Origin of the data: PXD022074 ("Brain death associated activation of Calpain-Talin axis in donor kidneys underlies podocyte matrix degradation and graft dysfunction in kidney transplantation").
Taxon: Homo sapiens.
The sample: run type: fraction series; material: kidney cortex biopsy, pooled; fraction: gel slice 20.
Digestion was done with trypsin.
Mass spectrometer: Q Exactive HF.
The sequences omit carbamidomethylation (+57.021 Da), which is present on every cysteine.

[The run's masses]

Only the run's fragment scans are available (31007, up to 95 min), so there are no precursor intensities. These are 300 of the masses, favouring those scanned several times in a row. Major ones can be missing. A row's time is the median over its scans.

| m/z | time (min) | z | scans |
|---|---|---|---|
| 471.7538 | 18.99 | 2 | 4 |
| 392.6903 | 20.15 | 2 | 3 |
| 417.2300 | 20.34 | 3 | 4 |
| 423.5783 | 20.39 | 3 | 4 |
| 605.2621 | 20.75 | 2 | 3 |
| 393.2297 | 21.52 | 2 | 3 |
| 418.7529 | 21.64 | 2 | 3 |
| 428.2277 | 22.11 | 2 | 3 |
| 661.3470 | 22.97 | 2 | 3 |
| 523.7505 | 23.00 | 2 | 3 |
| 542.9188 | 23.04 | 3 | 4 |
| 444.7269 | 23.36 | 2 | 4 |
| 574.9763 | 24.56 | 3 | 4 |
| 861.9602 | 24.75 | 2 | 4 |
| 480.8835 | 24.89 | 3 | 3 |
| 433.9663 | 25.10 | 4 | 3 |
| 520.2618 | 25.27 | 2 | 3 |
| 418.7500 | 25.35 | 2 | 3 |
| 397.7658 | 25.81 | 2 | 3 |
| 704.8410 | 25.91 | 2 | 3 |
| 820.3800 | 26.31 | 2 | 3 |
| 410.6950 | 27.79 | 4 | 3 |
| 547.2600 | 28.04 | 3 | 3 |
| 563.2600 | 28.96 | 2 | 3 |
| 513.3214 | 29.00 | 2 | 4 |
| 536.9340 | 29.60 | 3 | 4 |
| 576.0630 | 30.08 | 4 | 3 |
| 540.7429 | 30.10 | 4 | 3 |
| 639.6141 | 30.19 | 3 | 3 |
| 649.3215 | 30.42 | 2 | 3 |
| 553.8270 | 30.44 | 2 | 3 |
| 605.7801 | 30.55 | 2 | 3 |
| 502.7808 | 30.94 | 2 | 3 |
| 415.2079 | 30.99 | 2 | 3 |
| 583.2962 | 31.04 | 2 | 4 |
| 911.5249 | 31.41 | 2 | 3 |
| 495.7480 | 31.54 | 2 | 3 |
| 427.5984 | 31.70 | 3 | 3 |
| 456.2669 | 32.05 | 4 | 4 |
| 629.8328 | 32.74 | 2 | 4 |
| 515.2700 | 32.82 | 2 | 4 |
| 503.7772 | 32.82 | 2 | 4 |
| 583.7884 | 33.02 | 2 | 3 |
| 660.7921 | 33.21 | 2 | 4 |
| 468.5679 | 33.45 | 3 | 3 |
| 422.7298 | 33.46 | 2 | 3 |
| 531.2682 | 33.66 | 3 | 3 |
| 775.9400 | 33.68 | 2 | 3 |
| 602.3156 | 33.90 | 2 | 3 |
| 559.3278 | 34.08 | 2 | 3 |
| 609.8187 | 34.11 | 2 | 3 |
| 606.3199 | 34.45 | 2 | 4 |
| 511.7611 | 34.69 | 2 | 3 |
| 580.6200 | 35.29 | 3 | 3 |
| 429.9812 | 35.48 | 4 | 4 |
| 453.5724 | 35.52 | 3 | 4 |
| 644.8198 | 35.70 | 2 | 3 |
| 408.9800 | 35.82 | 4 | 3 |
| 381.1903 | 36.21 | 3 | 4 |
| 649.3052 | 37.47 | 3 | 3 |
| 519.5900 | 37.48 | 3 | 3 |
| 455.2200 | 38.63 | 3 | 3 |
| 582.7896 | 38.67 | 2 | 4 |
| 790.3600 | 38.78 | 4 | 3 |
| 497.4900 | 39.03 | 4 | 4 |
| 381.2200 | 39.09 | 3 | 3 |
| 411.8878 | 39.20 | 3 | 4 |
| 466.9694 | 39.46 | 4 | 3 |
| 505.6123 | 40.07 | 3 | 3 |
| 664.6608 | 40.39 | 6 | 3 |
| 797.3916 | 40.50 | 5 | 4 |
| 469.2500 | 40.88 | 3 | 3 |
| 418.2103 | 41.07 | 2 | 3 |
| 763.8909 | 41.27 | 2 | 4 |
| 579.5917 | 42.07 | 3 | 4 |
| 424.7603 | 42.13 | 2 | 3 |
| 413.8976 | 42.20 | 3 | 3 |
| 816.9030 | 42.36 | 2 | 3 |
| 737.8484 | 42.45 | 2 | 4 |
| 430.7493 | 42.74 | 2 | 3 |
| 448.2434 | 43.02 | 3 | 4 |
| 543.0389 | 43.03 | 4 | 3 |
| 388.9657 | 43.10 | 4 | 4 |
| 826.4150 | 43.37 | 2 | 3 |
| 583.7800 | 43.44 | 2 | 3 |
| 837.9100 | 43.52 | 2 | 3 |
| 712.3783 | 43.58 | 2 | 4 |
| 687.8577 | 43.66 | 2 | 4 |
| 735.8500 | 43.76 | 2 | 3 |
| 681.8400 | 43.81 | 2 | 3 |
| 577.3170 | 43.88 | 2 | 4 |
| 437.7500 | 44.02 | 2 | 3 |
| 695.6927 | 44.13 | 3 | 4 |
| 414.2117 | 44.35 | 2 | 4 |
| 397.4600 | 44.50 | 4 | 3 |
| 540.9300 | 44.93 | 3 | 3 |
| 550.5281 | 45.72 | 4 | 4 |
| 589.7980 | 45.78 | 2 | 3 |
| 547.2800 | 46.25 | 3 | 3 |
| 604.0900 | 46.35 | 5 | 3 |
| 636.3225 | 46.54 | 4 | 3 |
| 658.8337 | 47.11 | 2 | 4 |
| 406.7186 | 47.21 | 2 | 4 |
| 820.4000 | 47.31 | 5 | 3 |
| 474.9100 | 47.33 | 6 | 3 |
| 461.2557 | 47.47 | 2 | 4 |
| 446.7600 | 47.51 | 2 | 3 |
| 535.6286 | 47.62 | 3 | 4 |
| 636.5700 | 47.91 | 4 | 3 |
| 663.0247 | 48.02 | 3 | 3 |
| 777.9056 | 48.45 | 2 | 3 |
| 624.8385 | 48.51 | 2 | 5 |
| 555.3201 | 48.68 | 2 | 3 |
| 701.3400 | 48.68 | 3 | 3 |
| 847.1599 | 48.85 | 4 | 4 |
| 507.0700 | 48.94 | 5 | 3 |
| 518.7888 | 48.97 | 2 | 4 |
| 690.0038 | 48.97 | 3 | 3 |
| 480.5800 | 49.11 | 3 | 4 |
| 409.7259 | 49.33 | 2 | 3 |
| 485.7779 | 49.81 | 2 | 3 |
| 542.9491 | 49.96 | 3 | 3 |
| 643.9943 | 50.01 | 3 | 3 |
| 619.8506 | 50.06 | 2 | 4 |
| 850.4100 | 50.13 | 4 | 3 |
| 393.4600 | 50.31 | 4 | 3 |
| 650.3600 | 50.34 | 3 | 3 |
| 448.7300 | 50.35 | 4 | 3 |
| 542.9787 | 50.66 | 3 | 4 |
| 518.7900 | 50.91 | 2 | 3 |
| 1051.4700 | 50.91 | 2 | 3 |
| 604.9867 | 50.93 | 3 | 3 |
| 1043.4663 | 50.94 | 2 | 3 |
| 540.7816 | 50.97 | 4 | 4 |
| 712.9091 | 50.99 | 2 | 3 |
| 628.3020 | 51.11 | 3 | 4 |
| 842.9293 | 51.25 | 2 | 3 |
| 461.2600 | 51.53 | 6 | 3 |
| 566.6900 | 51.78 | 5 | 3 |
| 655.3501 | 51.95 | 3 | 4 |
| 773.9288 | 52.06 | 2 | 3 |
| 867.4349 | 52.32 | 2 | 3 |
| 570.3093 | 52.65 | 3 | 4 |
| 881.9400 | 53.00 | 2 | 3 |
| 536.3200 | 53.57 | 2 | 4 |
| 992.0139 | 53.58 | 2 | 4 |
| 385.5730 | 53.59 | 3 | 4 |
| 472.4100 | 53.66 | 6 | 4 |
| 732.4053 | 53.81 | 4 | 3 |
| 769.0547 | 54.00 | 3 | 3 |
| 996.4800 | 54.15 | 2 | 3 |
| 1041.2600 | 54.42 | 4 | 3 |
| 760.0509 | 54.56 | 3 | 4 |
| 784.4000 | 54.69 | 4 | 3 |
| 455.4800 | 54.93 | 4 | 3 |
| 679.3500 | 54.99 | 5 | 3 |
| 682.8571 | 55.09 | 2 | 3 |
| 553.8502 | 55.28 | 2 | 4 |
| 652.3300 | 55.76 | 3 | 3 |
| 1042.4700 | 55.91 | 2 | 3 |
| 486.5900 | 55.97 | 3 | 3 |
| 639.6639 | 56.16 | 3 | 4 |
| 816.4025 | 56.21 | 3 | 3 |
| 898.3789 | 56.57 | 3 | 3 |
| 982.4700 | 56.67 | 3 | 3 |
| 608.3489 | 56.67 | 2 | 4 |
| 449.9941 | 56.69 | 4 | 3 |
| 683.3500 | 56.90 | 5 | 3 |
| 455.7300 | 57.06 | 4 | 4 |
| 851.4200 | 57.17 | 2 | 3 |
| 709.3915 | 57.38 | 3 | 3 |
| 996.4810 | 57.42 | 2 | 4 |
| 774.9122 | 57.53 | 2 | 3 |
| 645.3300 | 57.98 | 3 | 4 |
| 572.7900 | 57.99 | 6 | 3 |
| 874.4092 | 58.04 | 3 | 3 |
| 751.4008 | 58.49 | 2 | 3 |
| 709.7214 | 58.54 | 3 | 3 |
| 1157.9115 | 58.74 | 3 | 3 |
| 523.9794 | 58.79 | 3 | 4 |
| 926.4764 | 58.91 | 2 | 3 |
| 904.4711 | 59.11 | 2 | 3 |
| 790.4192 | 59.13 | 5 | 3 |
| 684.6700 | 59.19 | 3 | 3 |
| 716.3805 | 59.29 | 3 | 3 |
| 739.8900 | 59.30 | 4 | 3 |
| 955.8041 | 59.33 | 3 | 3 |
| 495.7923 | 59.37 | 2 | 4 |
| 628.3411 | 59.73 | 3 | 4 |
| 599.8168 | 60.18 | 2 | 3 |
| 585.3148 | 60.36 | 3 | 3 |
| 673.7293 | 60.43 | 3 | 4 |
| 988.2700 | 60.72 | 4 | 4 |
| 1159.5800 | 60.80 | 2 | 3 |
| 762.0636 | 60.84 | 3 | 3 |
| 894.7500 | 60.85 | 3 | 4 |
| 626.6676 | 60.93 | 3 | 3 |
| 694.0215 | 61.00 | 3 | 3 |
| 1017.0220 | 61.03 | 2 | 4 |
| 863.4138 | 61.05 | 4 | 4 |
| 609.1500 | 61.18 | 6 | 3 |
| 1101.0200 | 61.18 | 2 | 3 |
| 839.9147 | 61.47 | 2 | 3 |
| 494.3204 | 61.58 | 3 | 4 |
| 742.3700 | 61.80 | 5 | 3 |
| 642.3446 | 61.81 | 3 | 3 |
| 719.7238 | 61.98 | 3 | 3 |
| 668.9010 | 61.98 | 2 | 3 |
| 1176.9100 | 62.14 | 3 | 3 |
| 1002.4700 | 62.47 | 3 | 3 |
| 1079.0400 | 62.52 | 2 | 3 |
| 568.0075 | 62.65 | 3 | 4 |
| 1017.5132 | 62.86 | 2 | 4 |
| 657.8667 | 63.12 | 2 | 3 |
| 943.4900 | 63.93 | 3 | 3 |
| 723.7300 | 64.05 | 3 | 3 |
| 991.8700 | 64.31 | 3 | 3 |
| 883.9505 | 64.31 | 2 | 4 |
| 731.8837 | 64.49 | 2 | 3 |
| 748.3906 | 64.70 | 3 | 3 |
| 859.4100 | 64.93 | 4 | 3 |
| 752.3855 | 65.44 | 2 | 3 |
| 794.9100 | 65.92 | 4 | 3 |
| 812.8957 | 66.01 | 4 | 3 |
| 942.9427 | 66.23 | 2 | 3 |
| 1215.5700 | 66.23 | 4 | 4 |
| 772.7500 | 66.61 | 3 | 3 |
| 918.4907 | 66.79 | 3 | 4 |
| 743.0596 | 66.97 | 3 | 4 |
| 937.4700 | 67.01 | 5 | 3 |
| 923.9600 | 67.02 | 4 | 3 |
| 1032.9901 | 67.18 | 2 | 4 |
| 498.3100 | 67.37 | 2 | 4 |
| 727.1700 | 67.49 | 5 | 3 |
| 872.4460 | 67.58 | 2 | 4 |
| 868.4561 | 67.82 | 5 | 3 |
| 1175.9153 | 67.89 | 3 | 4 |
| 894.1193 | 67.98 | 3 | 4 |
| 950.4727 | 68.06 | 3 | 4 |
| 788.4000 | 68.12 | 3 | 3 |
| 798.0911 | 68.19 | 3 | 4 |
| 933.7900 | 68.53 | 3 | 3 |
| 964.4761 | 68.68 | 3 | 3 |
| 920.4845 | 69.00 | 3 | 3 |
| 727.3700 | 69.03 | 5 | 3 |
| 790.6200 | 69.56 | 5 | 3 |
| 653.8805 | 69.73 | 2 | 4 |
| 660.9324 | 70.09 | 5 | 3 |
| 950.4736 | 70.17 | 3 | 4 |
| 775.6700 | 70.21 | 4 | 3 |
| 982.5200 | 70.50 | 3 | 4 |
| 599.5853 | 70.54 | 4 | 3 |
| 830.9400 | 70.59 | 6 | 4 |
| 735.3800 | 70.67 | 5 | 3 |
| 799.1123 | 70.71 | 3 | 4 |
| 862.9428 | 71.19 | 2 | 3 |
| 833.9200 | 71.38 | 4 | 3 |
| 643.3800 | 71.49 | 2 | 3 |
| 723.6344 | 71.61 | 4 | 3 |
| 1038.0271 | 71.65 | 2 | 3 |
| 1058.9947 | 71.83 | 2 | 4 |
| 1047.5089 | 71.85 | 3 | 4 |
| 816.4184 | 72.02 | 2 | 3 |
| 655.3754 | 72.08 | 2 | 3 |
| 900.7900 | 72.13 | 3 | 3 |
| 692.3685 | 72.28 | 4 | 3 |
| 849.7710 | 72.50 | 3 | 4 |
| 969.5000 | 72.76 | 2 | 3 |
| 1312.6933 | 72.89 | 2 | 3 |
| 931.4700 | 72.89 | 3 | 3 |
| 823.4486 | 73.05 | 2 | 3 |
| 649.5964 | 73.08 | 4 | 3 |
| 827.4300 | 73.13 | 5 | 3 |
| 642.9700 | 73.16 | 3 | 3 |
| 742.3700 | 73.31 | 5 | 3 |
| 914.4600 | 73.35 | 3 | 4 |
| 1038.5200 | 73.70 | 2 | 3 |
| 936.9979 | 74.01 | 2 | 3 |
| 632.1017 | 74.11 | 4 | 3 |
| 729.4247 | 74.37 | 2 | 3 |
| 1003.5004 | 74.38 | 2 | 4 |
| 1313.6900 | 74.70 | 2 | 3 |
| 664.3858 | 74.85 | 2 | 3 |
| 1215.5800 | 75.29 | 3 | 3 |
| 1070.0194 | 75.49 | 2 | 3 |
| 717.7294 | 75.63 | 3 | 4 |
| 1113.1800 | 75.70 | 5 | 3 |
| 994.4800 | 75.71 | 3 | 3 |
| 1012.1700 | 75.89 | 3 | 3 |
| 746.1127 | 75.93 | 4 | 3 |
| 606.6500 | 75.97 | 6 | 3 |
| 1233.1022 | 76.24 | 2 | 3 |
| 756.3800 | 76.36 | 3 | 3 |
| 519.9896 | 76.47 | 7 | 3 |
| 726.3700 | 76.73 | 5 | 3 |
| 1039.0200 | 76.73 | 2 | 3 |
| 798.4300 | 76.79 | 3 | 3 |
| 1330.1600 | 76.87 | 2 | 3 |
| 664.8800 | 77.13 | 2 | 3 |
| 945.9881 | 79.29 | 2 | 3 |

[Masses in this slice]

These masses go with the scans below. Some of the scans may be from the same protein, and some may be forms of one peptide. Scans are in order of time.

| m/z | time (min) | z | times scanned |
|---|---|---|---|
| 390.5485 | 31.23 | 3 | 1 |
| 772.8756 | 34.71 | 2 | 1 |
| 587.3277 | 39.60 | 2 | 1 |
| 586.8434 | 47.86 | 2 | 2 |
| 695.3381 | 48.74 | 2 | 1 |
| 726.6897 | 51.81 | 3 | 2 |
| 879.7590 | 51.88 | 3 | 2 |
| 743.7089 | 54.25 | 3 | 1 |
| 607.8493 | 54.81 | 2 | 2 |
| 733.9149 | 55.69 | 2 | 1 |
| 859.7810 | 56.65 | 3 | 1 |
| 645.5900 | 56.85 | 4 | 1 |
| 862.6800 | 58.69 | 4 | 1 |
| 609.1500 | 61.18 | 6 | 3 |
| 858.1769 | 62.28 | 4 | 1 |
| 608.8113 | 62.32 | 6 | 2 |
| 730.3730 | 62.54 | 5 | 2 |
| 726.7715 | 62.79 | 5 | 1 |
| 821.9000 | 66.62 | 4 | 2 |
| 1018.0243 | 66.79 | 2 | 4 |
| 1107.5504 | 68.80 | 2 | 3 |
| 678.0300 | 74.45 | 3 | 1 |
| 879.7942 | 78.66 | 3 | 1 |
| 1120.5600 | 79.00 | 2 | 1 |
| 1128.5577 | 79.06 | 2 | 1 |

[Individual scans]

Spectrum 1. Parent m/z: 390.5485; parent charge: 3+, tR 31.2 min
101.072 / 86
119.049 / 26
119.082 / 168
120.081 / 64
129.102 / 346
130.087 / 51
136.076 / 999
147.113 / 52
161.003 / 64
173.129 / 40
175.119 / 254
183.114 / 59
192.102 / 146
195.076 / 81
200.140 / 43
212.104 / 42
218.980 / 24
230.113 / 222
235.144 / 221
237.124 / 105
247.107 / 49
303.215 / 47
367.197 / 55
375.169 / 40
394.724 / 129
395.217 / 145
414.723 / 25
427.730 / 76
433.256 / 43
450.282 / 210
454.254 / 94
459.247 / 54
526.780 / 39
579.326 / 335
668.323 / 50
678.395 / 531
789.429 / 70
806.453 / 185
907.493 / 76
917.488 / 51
Ranking:
1. VYTQVEFKR, firm, 99%
Fragment assignments: 136.076 imm. Y; 678.395 y5+; 579.326 y4+; 175.119 y1+; 230.113 internal TQ; 235.144 a2+; 450.282 y3+; 806.453 y6+; 395.217 y6-NH3++; 394.724 y6-H2O++; 454.254 y7++; 101.072 imm. Q; 907.493 y7+; 789.429 y6-NH3+; 120.081 imm. F; 303.215 y2+; 433.256 y3-NH3+; 212.104 internal TQ-H2O; 526.780 y8-H2O++

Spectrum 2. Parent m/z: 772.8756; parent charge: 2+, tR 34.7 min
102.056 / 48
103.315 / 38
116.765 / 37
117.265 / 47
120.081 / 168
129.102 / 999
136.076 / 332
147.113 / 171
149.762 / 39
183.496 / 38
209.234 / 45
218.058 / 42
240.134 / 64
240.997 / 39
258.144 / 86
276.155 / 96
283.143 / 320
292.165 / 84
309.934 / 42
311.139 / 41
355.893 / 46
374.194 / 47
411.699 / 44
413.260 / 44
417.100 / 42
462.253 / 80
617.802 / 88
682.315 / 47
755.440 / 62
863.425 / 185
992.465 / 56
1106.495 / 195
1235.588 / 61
Ranking:
1. FYKNEGGTWSVEK, firm, 99%
Fragment assignments: 129.102 y1-H2O+; 136.076 imm. Y; 283.143 a2+; 1106.495 y10+; 863.425 y8+; 147.113 y1+; 120.081 imm. F; 276.155 y2+; 617.802 y11++; 258.144 y2-H2O+; 292.165 internal YK; 462.253 y4+; 992.465 y9+; 102.056 imm. E; 682.315 b5+; 311.139 b2+

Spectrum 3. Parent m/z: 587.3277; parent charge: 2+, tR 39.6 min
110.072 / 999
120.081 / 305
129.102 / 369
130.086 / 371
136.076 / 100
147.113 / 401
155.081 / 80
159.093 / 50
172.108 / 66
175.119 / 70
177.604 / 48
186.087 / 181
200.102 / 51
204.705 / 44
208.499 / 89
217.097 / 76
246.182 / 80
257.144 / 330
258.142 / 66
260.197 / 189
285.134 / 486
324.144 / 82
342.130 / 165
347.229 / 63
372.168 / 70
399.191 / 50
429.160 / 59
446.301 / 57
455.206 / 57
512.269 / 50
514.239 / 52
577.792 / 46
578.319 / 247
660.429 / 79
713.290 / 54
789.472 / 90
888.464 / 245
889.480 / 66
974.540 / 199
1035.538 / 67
Ranking:
1. QAGQETLSVLK, firm, 99%
Fragment assignments: 147.113 y1+; 130.086 y1-NH3+; 129.102 y1-H2O+; 578.319 p-H2O++; 260.197 y2+; 789.472 y7+; 660.429 y6+; 172.108 a2+; 446.301 y4+; 200.102 b2+
Another precursor seems to contribute: HFSPEDLTVK [z=2] - 246.182 y2+; 285.134 b2+; 347.229 y3+; 372.168 b3+; 713.290 b6+; 888.464 y8+; 1035.538 y9+

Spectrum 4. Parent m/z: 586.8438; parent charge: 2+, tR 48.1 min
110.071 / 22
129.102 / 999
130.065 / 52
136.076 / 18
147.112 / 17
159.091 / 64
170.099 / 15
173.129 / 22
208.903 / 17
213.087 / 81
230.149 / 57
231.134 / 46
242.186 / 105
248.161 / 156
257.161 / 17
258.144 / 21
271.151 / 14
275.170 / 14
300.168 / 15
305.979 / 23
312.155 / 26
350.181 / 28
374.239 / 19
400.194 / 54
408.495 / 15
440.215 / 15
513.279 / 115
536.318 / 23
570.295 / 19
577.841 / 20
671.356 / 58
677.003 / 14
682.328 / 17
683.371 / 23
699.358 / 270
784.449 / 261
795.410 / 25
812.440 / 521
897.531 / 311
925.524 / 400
Ranking:
1. RNEIWLLKT, firm, 99%
Fragment assignments: 812.440 b6+; 925.524 b7+; 897.531 a7+; 699.358 b5+; 784.449 a6+; 248.161 y2+; 513.279 b4+; 242.186 internal LK; 159.091 imm. W; 230.149 y2-H2O+; 400.194 b3+; 231.134 y2-NH3+; 350.181 b5++; 795.410 b6-NH3+; 577.841 p-H2O++; 682.328 b5-NH3+; 271.151 b2+

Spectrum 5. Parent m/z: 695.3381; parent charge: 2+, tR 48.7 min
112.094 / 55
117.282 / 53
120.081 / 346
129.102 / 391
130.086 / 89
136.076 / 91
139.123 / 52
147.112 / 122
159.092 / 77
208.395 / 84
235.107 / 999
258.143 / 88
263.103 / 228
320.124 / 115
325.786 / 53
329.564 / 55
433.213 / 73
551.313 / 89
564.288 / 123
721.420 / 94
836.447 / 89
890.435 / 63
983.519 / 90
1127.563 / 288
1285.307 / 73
Ranking:
1. DFGSFDK(ac)FKEK, fair, 80%
2. DFGSFDKFK(ac)EK, speculative, 10%
Same sequence; the site is what is uncertain.
Fragment assignments (top candidate): 235.107 a2+; 129.102 y1-H2O+; 120.081 imm. F; 1127.563 y9+; 263.103 b2+; 564.288 y9++; 147.112 y1+; 320.124 b3+; 721.420 y5+; 983.519 y7+; 551.313 y4+; 130.086 y1-NH3+; 836.447 y6+; 258.143 y2-H2O+

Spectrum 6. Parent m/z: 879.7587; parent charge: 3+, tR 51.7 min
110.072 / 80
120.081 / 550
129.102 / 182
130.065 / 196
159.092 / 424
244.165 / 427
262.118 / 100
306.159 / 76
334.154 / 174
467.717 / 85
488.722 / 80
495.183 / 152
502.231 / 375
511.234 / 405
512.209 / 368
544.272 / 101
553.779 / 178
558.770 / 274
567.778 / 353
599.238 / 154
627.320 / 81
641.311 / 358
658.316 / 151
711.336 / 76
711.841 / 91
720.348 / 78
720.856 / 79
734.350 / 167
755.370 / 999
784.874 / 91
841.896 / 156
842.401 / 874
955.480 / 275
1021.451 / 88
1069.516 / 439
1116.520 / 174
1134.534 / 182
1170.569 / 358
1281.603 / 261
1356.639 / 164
Ranking:
1. FNGGGHINHSIFWTNLSPNGGGEPK, firm, 99%
Fragment assignments: 755.370 y8+; 842.401 y9+; 120.081 imm. F; 1069.516 y11+; 244.165 y2+; 159.092 imm. W; 511.234 b10++; 502.231 b10-H2O++; 512.209 internal PNGGGE; 641.311 b12++; 1170.569 y12+; 567.778 b11++; 955.480 y10+; 558.770 b11-H2O++; 1281.603 b12+; 1134.534 b11+; 129.102 y1-H2O+; 334.154 internal FW; 1116.520 b11-H2O+; 734.350 b13++; 1356.639 y13+; 841.896 b15++; 658.316 y7+; 544.272 y6+; 262.118 b2+; 784.874 b14++; 1021.451 b10+; 467.717 b9++; 110.072 imm. H; 306.159 internal FW-CO

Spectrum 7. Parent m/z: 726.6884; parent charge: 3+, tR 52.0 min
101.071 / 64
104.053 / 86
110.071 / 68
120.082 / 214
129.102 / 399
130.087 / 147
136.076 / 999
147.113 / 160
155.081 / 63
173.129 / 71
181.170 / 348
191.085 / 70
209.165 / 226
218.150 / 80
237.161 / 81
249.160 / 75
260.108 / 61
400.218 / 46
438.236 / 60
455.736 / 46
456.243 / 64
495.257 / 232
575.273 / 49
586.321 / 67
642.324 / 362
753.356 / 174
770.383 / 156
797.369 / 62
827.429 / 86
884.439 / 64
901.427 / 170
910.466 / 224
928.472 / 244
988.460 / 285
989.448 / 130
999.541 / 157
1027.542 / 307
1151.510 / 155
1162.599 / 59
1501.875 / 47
Ranking:
1. IEEREGITVYSMQFGGYAK, firm, 99%
Fragment assignments: 136.076 imm. Y; 129.102 y1-H2O+; 642.324 y6+; 1027.542 b9+; 988.460 y9+; 928.472 b8+; 495.257 y5+; 910.466 b8-H2O+; 120.082 imm. F; 753.356 y7-NH3+; 901.427 y8+; 147.113 y1+; 770.383 y7+; 1151.510 y10+; 130.087 y1-NH3+; 104.053 imm. M; 827.429 b7+; 218.150 y2+; 101.071 imm. Q; 260.108 internal MQ; 438.236 y4+; 455.736 b8-H2O++

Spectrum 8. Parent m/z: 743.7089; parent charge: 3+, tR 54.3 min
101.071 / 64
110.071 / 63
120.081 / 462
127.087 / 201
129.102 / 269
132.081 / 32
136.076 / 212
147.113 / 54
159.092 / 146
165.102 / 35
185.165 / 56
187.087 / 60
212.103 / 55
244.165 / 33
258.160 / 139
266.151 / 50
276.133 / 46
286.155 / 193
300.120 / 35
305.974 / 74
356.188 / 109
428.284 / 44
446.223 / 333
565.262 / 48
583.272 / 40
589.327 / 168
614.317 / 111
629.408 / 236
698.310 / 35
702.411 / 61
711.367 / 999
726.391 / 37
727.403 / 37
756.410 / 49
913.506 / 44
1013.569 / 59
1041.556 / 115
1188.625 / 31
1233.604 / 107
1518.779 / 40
Ranking:
1. VWFRIPNQFQSDPPAPSDK, firm, 99%
Fragment assignments: 711.367 y7+; 120.081 imm. F; 446.223 y4+; 129.102 y1-H2O+; 286.155 b2+; 589.327 b4+; 159.092 imm. W; 258.160 a2+; 1041.556 b8+; 614.317 y6+; 356.188 y7++; 101.071 imm. Q; 702.411 b5+; 1013.569 a8+; 212.103 internal PN; 147.113 y1+; 266.151 internal PPA; 565.262 internal PPAPSD; 276.133 internal QF; 913.506 b7+; 300.120 internal SDP; 1188.625 b9+

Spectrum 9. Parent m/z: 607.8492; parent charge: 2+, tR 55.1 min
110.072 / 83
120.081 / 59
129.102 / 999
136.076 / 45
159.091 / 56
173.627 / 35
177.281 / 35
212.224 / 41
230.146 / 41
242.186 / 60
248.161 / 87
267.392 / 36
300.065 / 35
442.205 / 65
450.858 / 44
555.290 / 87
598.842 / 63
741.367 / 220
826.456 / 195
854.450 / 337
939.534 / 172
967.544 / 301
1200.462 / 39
Relative to scan 4, this peptide measures about 42.01 Da heavier. Shared peaks include that scan's y2+. Moved by the same mass: that scan's b3+ to 442.205, b4+ to 555.290, b5+ to 741.367, b6+ to 854.450, b7+ to 967.544.
Ranking:
1. (ac)-RNEIWLLKT, fair, 80%
Fragment assignments: 854.450 b6+; 967.544 b7+; 741.367 b5+; 826.456 a6+; 555.290 b4+; 248.161 y2+; 442.205 b3+; 598.842 p-H2O++; 242.186 internal LK; 159.091 imm. W

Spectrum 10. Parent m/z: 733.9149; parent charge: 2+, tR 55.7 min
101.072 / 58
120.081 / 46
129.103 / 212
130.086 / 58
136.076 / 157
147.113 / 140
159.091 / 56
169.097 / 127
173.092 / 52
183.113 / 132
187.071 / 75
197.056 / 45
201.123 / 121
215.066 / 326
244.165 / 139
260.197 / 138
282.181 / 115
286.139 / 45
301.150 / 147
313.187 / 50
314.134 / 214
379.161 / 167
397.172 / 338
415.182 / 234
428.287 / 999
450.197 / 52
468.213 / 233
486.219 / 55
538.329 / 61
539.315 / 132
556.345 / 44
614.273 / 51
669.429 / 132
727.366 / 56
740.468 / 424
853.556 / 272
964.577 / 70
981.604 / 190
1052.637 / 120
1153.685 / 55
Ranking:
1. (ac)-GDVTAQIALQPALK, good, 85%
Fragment assignments: 428.287 y4+; 740.468 y7+; 397.172 b4-H2O+; 215.066 b2+; 853.556 y8+; 415.182 b4+; 468.213 b5-H2O+; 314.134 b3+; 129.103 y1-H2O+; 981.604 y9+; 301.150 internal TAQ; 147.113 y1+; 260.197 y2+; 183.113 internal VT-H2O; 539.315 y5-NH3+; 669.429 y6+; 169.097 internal PA; 201.123 internal VT; 1052.637 y10+; 282.181 internal PAL; 187.071 a2+; 964.577 y9-NH3+; 130.086 y1-NH3+; 101.072 imm. Q; 727.366 b7+; 1153.685 y11+; 486.219 b5+; 173.092 internal TA; 614.273 b6+; 313.187 internal AQI; 197.056 b2-H2O+; 286.139 a3+; 556.345 y5+

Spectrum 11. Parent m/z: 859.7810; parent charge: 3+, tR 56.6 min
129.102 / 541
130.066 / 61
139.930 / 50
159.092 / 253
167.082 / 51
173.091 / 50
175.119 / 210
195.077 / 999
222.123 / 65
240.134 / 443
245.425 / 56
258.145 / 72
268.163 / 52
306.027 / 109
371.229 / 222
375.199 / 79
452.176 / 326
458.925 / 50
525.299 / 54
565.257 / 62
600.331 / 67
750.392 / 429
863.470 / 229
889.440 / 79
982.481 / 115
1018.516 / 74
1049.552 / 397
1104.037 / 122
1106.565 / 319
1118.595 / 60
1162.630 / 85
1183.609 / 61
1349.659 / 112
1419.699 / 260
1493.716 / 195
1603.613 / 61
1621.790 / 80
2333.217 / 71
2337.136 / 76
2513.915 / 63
Ranking:
1. EKLTAASVGVQGSGWGWLGFNKER, firm, 99%
Fragment assignments: 240.134 b2-H2O+; 750.392 y6+; 1049.552 y8+; 1106.565 y9+; 1419.699 y12-NH3+; 159.092 imm. W; 863.470 y7+; 371.229 b3+; 175.119 y1+; 1493.716 y13+; 1104.037 y21++; 982.481 y18++; 1349.659 y11+; 1621.790 y14+; 889.440 y16++; 258.145 b2+; 525.299 b5-H2O+; 173.091 internal TA

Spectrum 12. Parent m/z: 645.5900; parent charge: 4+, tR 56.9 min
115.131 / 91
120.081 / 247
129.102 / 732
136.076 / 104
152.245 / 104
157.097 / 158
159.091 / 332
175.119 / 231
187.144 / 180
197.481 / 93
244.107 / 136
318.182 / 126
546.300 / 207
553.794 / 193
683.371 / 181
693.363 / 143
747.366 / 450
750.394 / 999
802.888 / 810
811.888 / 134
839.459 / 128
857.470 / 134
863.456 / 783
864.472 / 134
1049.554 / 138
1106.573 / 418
Ranking:
1. EKLTAASVGVQGSGWGWLGFNKER as its M+2 isotope, fair, 80%
2. EKLTAASVGVQ(deam)GSGWGWLGFNKER as its M+1 isotope, speculative, 10%
Deamidation and a 13C precursor both add about 1 Da.
Fragment assignments (top candidate): 750.394 y6+; 802.888 y14-NH3++; 129.102 internal VG-CO; 747.366 y13++; 1106.573 y9+; 159.091 imm. W; 120.081 imm. F; 175.119 y1+; 546.300 y4+; 553.794 y9++; 683.371 b7-H2O+; 157.097 internal VG; 693.363 y5+; 1049.554 y8+; 244.107 internal GW; 857.470 b9+; 839.459 b9-H2O+; 318.182 internal LGF

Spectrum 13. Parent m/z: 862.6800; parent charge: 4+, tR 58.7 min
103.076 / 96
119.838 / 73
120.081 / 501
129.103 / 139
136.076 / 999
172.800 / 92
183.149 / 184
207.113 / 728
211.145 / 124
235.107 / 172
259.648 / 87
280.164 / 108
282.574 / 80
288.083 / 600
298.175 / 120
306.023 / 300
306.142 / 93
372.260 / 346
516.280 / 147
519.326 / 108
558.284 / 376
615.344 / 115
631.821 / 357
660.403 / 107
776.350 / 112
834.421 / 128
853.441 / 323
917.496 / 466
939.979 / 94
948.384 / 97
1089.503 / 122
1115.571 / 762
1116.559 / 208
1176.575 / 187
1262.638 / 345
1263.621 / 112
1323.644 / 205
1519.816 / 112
Ranking:
1. YAGGTNDKGIGM(ox)GMTVPISFAVFPNEDGSLQKK as its M+2 isotope, speculative, 30%
2. YAGGTNDKGIGMGM(ox)TVPISFAVFPNEDGSLQKK as its M+2 isotope, speculative, 30%
Same sequence; the site is what is uncertain.
Fragment assignments (top candidate): 136.076 imm. Y; 1115.571 y10+; 207.113 a2+; 120.081 imm. F; 558.284 y10++; 631.821 y11++; 1262.638 y11+; 183.149 internal PI-CO; 235.107 b2+; 516.280 internal PISFA; 129.103 y1-H2O+; 211.145 internal PI; 298.175 internal TVP; 776.350 b16-H2O++; 280.164 internal TVP-H2O; 660.403 y6+; 306.142 internal SFA

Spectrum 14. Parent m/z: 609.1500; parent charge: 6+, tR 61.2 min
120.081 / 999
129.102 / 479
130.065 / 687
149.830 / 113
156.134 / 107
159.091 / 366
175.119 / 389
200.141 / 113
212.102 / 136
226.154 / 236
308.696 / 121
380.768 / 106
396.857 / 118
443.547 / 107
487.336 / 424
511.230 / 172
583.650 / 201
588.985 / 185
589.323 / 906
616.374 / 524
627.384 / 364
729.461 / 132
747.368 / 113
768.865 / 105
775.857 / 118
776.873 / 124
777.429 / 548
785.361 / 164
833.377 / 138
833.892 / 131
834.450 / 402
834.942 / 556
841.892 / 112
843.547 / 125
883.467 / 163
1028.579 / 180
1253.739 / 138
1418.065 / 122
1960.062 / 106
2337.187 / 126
Ranking:
1. FNGGGHINHSIFWTNLSPN(deam)GGGEPKGELLEAIKR as its M+2 isotope, good, 85%
Fragment assignments: 120.081 imm. F; 589.323 y17+++; 834.942 y16++; 777.429 y15++; 616.374 y5+; 487.336 y4+; 175.119 y1+; 159.091 imm. W; 627.384 y11++; 226.154 internal PK; 511.230 b10++; 883.467 y17++; 1253.739 y11+; 833.377 b15-NH3++; 729.461 y6+; 308.696 y5++; 775.857 b14-H2O++; 200.141 y3-NH3++; 841.892 b15++

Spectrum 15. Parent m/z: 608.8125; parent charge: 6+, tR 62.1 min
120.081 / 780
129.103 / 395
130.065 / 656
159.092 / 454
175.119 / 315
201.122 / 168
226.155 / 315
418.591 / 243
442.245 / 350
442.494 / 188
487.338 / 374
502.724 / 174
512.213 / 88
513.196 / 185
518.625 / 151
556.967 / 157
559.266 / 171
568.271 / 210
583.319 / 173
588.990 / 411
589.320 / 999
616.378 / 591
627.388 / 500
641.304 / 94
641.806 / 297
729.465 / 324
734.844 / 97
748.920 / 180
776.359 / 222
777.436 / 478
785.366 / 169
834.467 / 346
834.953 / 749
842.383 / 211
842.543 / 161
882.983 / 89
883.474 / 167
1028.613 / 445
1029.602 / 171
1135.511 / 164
Ranking:
1. FN(deam)GGGHINHSIFWTNLSPNGGGEPKGELLEAIKR, fair, 75%
2. FNGGGHIN(deam)HSIFWTNLSPNGGGEPKGELLEAIKR, speculative, 5%
Same sequence; the site is what is uncertain.
Fragment assignments (top candidate): 120.081 imm. F; 616.378 y5+; 627.388 y11++; 777.436 y15++; 159.092 imm. W; 1028.613 y9+; 588.990 y17+++; 487.338 y4+; 834.467 y16++; 729.465 y6+; 175.119 y1+; 226.155 internal PK; 641.806 b12++; 418.591 y11+++; 776.359 b14-H2O++; 842.383 b15++; 568.271 b11++; 748.920 y14++; 502.724 b10-H2O++; 559.266 b11-H2O++; 785.366 b14++; 201.122 internal SI; 1135.511 b11+; 842.543 y7+; 518.625 y15+++; 734.844 b13++; 882.983 y17++; 512.213 internal PNGGGE

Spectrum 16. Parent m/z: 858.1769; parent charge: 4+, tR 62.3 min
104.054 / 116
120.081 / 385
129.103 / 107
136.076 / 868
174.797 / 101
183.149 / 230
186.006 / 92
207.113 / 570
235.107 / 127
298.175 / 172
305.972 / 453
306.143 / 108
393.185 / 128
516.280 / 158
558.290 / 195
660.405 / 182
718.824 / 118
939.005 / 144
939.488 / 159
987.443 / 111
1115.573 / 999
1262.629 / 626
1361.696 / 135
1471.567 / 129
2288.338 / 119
Ranking:
1. YAGGTNDKGIGMGMTVPISFAVFPNEDGSLQKK, tentative, 60%
Fragment assignments: 1115.573 y10+; 136.076 imm. Y; 1262.629 y11+; 207.113 a2+; 120.081 imm. F; 558.290 y10++; 660.405 y6+; 298.175 internal TVP; 516.280 internal PISFA; 939.005 y17++; 1361.696 y12+; 235.107 b2+; 718.824 b15-H2O++; 104.054 imm. M; 306.143 internal SFA; 129.103 y1-H2O+

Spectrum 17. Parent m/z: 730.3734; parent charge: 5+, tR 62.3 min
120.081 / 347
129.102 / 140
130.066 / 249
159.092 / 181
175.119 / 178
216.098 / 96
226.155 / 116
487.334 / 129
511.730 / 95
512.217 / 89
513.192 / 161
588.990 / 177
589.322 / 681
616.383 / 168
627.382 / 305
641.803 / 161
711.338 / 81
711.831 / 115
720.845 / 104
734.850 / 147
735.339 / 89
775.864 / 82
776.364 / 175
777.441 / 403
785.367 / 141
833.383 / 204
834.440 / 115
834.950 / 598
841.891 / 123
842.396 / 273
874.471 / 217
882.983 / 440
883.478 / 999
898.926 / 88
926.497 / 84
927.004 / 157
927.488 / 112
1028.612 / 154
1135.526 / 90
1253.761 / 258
Ranking:
1. FN(deam)GGGHINHSIFWTNLSPNGGGEPKGELLEAIKR, fair, 80%
2. FNGGGHIN(deam)HSIFWTNLSPNGGGEPKGELLEAIKR, speculative, 10%
Same sequence; the site is what is uncertain.
Fragment assignments (top candidate): 882.983 y17++; 777.441 y15++; 120.081 imm. F; 627.382 y11++; 842.396 b15++; 1253.761 y11+; 874.471 y17-NH3++; 833.383 b15-H2O++; 159.092 imm. W; 175.119 y1+; 588.990 y17+++; 776.364 b14-H2O++; 616.383 y5+; 641.803 b12++; 927.004 y18++ M+1; 1028.612 y9+; 734.850 b13++; 785.367 b14++; 487.334 y4+; 226.155 internal PK; 216.098 internal TN; 511.730 b10++; 1135.526 b11+; 898.926 b16++; 926.497 y18++

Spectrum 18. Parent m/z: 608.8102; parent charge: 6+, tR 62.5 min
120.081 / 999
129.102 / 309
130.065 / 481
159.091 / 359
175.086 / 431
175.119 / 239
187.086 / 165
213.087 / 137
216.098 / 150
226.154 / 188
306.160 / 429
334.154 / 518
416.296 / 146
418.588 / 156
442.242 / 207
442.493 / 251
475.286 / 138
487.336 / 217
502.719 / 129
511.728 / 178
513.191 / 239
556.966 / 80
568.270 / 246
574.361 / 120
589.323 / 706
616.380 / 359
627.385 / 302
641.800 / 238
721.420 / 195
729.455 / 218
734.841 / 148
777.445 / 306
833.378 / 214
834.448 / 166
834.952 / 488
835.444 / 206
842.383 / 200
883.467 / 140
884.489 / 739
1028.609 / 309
Ranking:
1. FN(deam)GGGHINHSIFWTNLSPNGGGEPKGELLEAIKR, fair, 75%
2. FNGGGHIN(deam)HSIFWTNLSPNGGGEPKGELLEAIKR, speculative, 5%
Same sequence; the site is what is uncertain.
Fragment assignments (top candidate): 120.081 imm. F; 334.154 internal FW; 306.160 internal FW-CO; 159.091 imm. W; 616.380 y5+; 1028.609 y9+; 777.445 y15++; 627.385 y11++; 568.270 b11++; 175.119 y1+; 641.800 b12++; 729.455 y6+; 487.336 y4+; 833.378 b15-H2O++; 842.383 b15++; 226.154 internal PK; 511.728 b10++; 834.448 y16++; 418.588 y11+++; 216.098 internal TN; 734.841 b13++; 416.296 y3+; 502.719 b10-H2O++

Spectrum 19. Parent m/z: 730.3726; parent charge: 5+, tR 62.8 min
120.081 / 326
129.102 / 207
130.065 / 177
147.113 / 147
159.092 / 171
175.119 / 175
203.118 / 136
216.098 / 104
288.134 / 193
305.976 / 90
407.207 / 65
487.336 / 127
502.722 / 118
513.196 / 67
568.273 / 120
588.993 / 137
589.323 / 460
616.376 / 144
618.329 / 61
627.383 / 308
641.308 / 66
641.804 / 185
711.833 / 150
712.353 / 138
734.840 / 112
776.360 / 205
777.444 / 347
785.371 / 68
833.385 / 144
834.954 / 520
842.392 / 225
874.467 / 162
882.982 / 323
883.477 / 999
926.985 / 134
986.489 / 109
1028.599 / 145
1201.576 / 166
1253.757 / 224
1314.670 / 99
Ranking:
1. FN(deam)GGGHINHSIFWTNLSPNGGGEPKGELLEAIKR, fair, 70%
2. FNGGGHIN(deam)HSIFWTNLSPNGGGEPKGELLEAIKR, speculative, 5%
Same sequence; the site is what is uncertain.
Fragment assignments (top candidate): 777.444 y15++; 120.081 imm. F; 882.982 y17++; 627.383 y11++; 842.392 b15++; 1253.757 y11+; 776.360 b14-H2O++; 288.134 internal WT; 641.804 b12++; 175.119 y1+; 159.092 imm. W; 874.467 y17-NH3++; 1028.599 y9+; 833.385 b15-H2O++; 616.376 y5+; 588.993 y17+++; 487.336 y4+; 568.273 b11++; 502.722 b10-H2O++; 734.840 b13++; 216.098 internal TN; 785.371 b14++

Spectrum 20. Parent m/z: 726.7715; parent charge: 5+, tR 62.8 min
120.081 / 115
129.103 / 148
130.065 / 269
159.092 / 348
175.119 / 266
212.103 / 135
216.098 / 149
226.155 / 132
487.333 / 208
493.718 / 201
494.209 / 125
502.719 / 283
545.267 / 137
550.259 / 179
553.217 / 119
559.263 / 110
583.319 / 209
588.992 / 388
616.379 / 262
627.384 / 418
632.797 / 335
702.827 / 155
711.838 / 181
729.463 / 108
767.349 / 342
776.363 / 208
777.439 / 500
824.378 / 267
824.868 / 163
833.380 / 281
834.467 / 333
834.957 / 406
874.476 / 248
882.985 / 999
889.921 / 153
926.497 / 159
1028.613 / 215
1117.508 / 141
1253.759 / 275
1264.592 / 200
Ranking:
1. FN(-nh3)GGGHINHSIFWTNLSPNGGGEPKGELLEAIKR, speculative, 30%
2. FNGGGHIN(-nh3)HSIFWTNLSPNGGGEPKGELLEAIKR, speculative, 5%
Same sequence; the site is what is uncertain.
Fragment assignments (top candidate): 882.985 y17++; 777.439 y15++; 627.384 y11++; 588.992 y17+++; 159.092 imm. W; 767.349 b14-H2O++; 632.797 b12++; 834.467 y16++; 502.719 b10++; 833.380 b15++; 1253.759 y11+; 824.378 b15-H2O++; 175.119 y1+; 616.379 y5+; 874.476 y17-NH3++; 1028.613 y9+; 776.363 b14++; 487.333 y4+; 493.718 b10-H2O++; 1264.592 b12+; 550.259 b11-H2O++; 824.868 b15-NH3++; 926.497 y18++; 889.921 b16++; 216.098 internal TN; 1117.508 b11+; 212.103 internal PN; 226.155 internal PK; 494.209 b10-NH3++; 553.217 b6+; 120.081 imm. F; 559.263 b11++; 729.463 y6+

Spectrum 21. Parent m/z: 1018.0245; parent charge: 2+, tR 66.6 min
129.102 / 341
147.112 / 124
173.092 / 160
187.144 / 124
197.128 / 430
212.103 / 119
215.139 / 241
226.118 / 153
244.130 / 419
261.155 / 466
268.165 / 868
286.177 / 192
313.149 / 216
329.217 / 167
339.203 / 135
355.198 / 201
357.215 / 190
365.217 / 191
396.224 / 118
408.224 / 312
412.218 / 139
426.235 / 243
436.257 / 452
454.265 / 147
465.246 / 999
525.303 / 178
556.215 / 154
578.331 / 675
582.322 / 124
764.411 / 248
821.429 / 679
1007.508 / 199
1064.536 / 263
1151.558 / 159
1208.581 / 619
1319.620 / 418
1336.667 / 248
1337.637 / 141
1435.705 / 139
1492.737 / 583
Ranking:
1. LTAASVGVQGSGWGWLGFNK, firm, 99%
Fragment assignments: 465.246 y4+; 268.165 b3-H2O+; 821.429 y7+; 578.331 y5+; 1208.581 y11+; 1492.737 y14+; 261.155 y2+; 197.128 b2-H2O+; 244.130 y2-NH3+; 1319.620 y12-NH3+; 129.102 y1-H2O+; 408.224 y3+; 1064.536 y9+; 1336.667 y12+; 764.411 y6+; 426.235 b5-H2O+; 215.139 b2+; 1007.508 y8+; 286.177 b3+; 357.215 b4+; 525.303 b6-H2O+; 329.217 a4+; 173.092 internal TA; 1151.558 y10+; 1435.705 y13+; 339.203 b4-H2O+; 187.144 a2+; 582.322 b7-H2O+; 147.112 y1+

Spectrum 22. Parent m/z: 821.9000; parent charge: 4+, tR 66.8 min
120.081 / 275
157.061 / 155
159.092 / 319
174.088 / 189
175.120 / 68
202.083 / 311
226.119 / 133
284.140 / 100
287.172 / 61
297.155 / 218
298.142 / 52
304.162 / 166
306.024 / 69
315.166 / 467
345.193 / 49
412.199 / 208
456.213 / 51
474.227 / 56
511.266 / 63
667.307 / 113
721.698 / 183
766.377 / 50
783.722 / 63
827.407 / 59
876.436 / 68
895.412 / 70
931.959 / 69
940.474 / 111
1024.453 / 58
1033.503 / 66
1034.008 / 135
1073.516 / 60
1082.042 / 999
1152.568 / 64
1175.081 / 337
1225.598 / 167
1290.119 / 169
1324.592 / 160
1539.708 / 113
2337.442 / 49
Ranking:
1. NSLFGSVETWPWQVLSKGDKEEVAYEER as its M+1 isotope, firm, 99%
Fragment assignments: 1082.042 y18++; 315.166 b3+; 1175.081 y19++; 159.092 imm. W; 202.083 b2+; 120.081 imm. F; 297.155 b3-H2O+; 412.199 internal PWQ; 174.088 a2+; 721.698 y18+++; 1290.119 y21++; 1225.598 y20++; 304.162 y2+; 1324.592 y11+; 1034.008 y17++ M+1; 1539.708 y13+; 667.307 y5+; 940.474 y16++; 284.140 internal WP; 895.412 y7+; 931.959 y16-NH3++; 175.120 y1+; 876.436 y15++; 1033.503 y17++; 1152.568 y9+; 511.266 internal PWQV; 783.722 y19+++; 287.172 a3+; 1073.516 y18-NH3++; 1024.453 y8+; 298.142 b3-NH3+; 766.377 y6+

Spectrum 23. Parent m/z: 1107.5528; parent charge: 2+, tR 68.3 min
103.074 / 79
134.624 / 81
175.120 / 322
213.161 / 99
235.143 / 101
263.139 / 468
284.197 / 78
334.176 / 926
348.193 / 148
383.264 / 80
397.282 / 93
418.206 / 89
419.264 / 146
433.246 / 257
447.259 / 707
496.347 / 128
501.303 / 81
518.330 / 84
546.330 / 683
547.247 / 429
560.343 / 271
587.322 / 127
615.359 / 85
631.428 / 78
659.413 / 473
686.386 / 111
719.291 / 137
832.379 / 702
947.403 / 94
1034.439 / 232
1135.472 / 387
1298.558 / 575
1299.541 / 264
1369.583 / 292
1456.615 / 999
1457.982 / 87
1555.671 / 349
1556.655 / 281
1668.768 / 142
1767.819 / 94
Ranking:
1. VYAIVLVSAYTSDLGDENER, firm, 99%
Fragment assignments: 1456.615 y13+; 334.176 b3+; 447.259 b4+; 832.379 y7+; 546.330 b5+; 1298.558 y11+; 659.413 b6+; 263.139 b2+; 547.247 y4+; 1135.472 y10+; 1555.671 y14+; 175.120 y1+; 1369.583 y12+; 1034.439 y9+; 348.193 internal YAI; 419.264 a4+; 1668.768 y15+; 719.291 y6+; 235.143 a2+; 213.161 internal IV; 1767.819 y16+; 947.403 y8+; 397.282 internal AIVL; 418.206 y3+; 518.330 a5+; 284.197 internal AIV

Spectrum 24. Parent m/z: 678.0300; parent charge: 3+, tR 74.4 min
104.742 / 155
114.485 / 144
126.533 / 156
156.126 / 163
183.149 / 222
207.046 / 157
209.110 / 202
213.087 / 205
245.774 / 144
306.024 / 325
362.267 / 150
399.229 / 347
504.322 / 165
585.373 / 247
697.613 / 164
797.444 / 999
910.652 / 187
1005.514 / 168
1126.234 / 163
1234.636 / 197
Ranking:
1. EVMDRFFPLVPDLLSPR as its M+1 isotope, tentative, 60%
Fragment assignments: 797.444 y7+; 399.229 y7++; 585.373 y5+; 1234.636 b10+

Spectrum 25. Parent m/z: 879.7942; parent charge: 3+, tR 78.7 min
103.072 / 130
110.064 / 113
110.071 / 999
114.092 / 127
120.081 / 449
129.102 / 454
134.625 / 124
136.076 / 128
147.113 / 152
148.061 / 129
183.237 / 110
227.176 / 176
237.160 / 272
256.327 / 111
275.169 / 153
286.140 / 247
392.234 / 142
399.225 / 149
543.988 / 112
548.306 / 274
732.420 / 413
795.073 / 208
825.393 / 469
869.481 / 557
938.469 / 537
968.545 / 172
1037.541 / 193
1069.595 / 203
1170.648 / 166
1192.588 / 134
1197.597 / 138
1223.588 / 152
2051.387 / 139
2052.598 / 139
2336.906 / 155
Ranking:
1. (ac)-VIHDNFGIVEGLMTTVHAITATQK, fair, 80%
Fragment assignments: 110.071 imm. H; 869.481 y8+; 938.469 b8+; 825.393 b7+; 129.102 y1-H2O+; 120.081 imm. F; 732.420 y7+; 548.306 y5+; 237.160 b2-H2O+; 286.140 internal VEG; 795.073 y22+++; 1069.595 y10+; 1037.541 b9+; 227.176 a2+; 968.545 y9+; 1170.648 y11+; 275.169 y2+; 147.113 y1+; 1223.588 b11+; 399.225 internal GIVE; 392.234 b3+; 114.092 a1+

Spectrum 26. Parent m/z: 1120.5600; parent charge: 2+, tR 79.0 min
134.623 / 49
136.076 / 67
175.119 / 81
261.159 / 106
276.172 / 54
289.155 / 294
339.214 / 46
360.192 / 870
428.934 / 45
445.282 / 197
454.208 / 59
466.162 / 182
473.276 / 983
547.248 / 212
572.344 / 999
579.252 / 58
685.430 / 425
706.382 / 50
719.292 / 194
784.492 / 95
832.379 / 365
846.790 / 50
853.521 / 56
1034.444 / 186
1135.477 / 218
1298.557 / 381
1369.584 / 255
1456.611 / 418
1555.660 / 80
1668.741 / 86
Compared with scan 23, the neutral mass is about 26.01 Da heavier. The peaks in common include that scan's y4+, y6+, y7+, y9+, y10+, y11+, y12+ and y13+. Moved by the same mass: scan 23's b2+ to 289.155, b3+ to 360.192, b4+ to 473.276, b5+ to 572.344, b6+ to 685.430.
Ranking:
1. (+26)-VYAIVLVSAYTSDLGDENER, good, 90%
Fragment assignments: 572.344 b5+; 473.276 b4+; 360.192 b3+; 685.430 b6+; 1456.611 y13+; 1298.557 y11+; 832.379 y7+; 289.155 b2+; 1369.584 y12+; 1135.477 y10+; 547.248 y4+; 445.282 a4+; 719.292 y6+; 1034.444 y9+; 261.159 a2+; 784.492 b7+; 175.119 y1+; 136.076 imm. Y; 853.521 b8-H2O+

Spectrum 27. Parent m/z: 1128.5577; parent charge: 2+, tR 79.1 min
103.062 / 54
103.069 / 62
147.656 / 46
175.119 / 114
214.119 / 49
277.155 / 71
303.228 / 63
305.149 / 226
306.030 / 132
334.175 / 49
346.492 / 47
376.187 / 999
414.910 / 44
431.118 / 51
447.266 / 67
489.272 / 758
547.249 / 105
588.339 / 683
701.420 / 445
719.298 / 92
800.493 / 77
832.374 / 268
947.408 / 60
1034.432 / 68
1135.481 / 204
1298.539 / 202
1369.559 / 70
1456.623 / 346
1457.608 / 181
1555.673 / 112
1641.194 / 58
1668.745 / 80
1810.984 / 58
Against scan 23, the neutral mass is about 42.01 Da heavier. Shared peaks include scan 23's y7+, y8+, y9+, y10+, y11+, y13+, y14+ and y15+. Shifted by that mass: that scan's b2+ to 305.149, b3+ to 376.187, b4+ to 489.272, b5+ to 588.339, b6+ to 701.420.
Ranking:
1. (ac)-VYAIVLVSAYTSDLGDENER, good, 90%
Fragment assignments: 376.187 b3+; 489.272 b4+; 588.339 b5+; 701.420 b6+; 1456.623 y13+; 832.374 y7+; 305.149 b2+; 1135.481 y10+; 1298.539 y11+; 175.119 y1+; 1555.673 y14+; 547.249 y4+; 719.298 y6+; 1668.745 y15+; 800.493 b7+; 277.155 a2+; 1034.432 y9+; 947.408 y8+

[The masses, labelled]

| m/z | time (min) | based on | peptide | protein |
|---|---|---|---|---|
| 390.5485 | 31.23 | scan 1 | VYTQVEFKR | MRPL40 |
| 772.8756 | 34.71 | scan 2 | FYKNEGGTWSVEK | SELENBP1 |
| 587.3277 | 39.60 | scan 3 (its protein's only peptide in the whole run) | QAGQETLSVLK | HEMK2 (rests on one peptide) |
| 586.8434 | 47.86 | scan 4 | RNEIWLLKT | HEBP1 |
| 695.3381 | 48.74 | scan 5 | DFGSFDK(ac)FKEK (site uncertain) | SOD2 |
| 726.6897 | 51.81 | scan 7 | IEEREGITVYSMQFGGYAK | HEBP1 |
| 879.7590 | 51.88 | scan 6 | FNGGGHINHSIFWTNLSPNGGGEPK | SOD2 |
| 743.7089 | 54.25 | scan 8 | VWFRIPNQFQSDPPAPSDK | HEBP1 |
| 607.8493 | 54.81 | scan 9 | (ac)-RNEIWLLKT (uncertain) | HEBP1, if the peptide is right |
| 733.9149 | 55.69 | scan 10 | (ac)-GDVTAQIALQPALK | SOD2 |
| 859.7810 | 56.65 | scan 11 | EKLTAASVGVQGSGWGWLGFNKER | SOD2 |
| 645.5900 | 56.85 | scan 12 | EKLTAASVGVQGSGWGWLGFNKER as its M+2 isotope (uncertain) | SOD2 |
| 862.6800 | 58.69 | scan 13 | YAGGTNDKGIGM(ox)GMTVPISFAVFPNEDGSLQKK as its M+2 isotope (only a guess) | HEBP1, if the peptide is right |
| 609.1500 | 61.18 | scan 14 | FNGGGHINHSIFWTNLSPN(deam)GGGEPKGELLEAIKR as its M+2 isotope | SOD2 |
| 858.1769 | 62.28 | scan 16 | YAGGTNDKGIGMGMTVPISFAVFPNEDGSLQKK (uncertain) | HEBP1, if the peptide is right |
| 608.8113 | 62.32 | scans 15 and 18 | FN(deam)GGGHINHSIFWTNLSPNGGGEPKGELLEAIKR (site uncertain) | SOD2 |
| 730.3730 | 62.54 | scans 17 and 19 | FN(deam)GGGHINHSIFWTNLSPNGGGEPKGELLEAIKR (site uncertain) | SOD2 |
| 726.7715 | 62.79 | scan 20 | FN(-nh3)GGGHINHSIFWTNLSPNGGGEPKGELLEAIKR (only a guess) | SOD2, if the peptide is right |
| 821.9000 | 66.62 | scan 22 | NSLFGSVETWPWQVLSKGDKEEVAYEER as its M+1 isotope | HEBP1 |
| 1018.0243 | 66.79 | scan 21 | LTAASVGVQGSGWGWLGFNK | SOD2 |
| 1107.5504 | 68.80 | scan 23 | VYAIVLVSAYTSDLGDENER | RBBP9 |
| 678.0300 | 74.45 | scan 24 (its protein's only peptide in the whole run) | EVMDRFFPLVPDLLSPR as its M+1 isotope (uncertain) | HEMK2, if the peptide is right (rests on one peptide) |
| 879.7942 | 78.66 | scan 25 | (ac)-VIHDNFGIVEGLMTTVHAITATQK (uncertain) | GAPDH, if the peptide is right |
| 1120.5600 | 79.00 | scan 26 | (+26)-VYAIVLVSAYTSDLGDENER | RBBP9 |
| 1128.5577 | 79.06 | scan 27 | (ac)-VYAIVLVSAYTSDLGDENER | RBBP9 |

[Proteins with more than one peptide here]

- Scans 4, 7, 8 and 22: 4 peptides of Heme-binding protein 1 (HEBP1, Q9NRV9). These scans cover residues 7-34, 100-118, 122-140 and 181-189 of its 189 residues. Scans 9, 13 and 16 may belong here too.
- Scans 5, 6, 10, 11, 12, 14, 15, 17, 18 and 21: 6 peptides of Superoxide dismutase [Mn], mitochondrial (SOD2, P04179). These scans cover residues 76-156 of its 222 residues. Scans 19 and 20 may belong here too.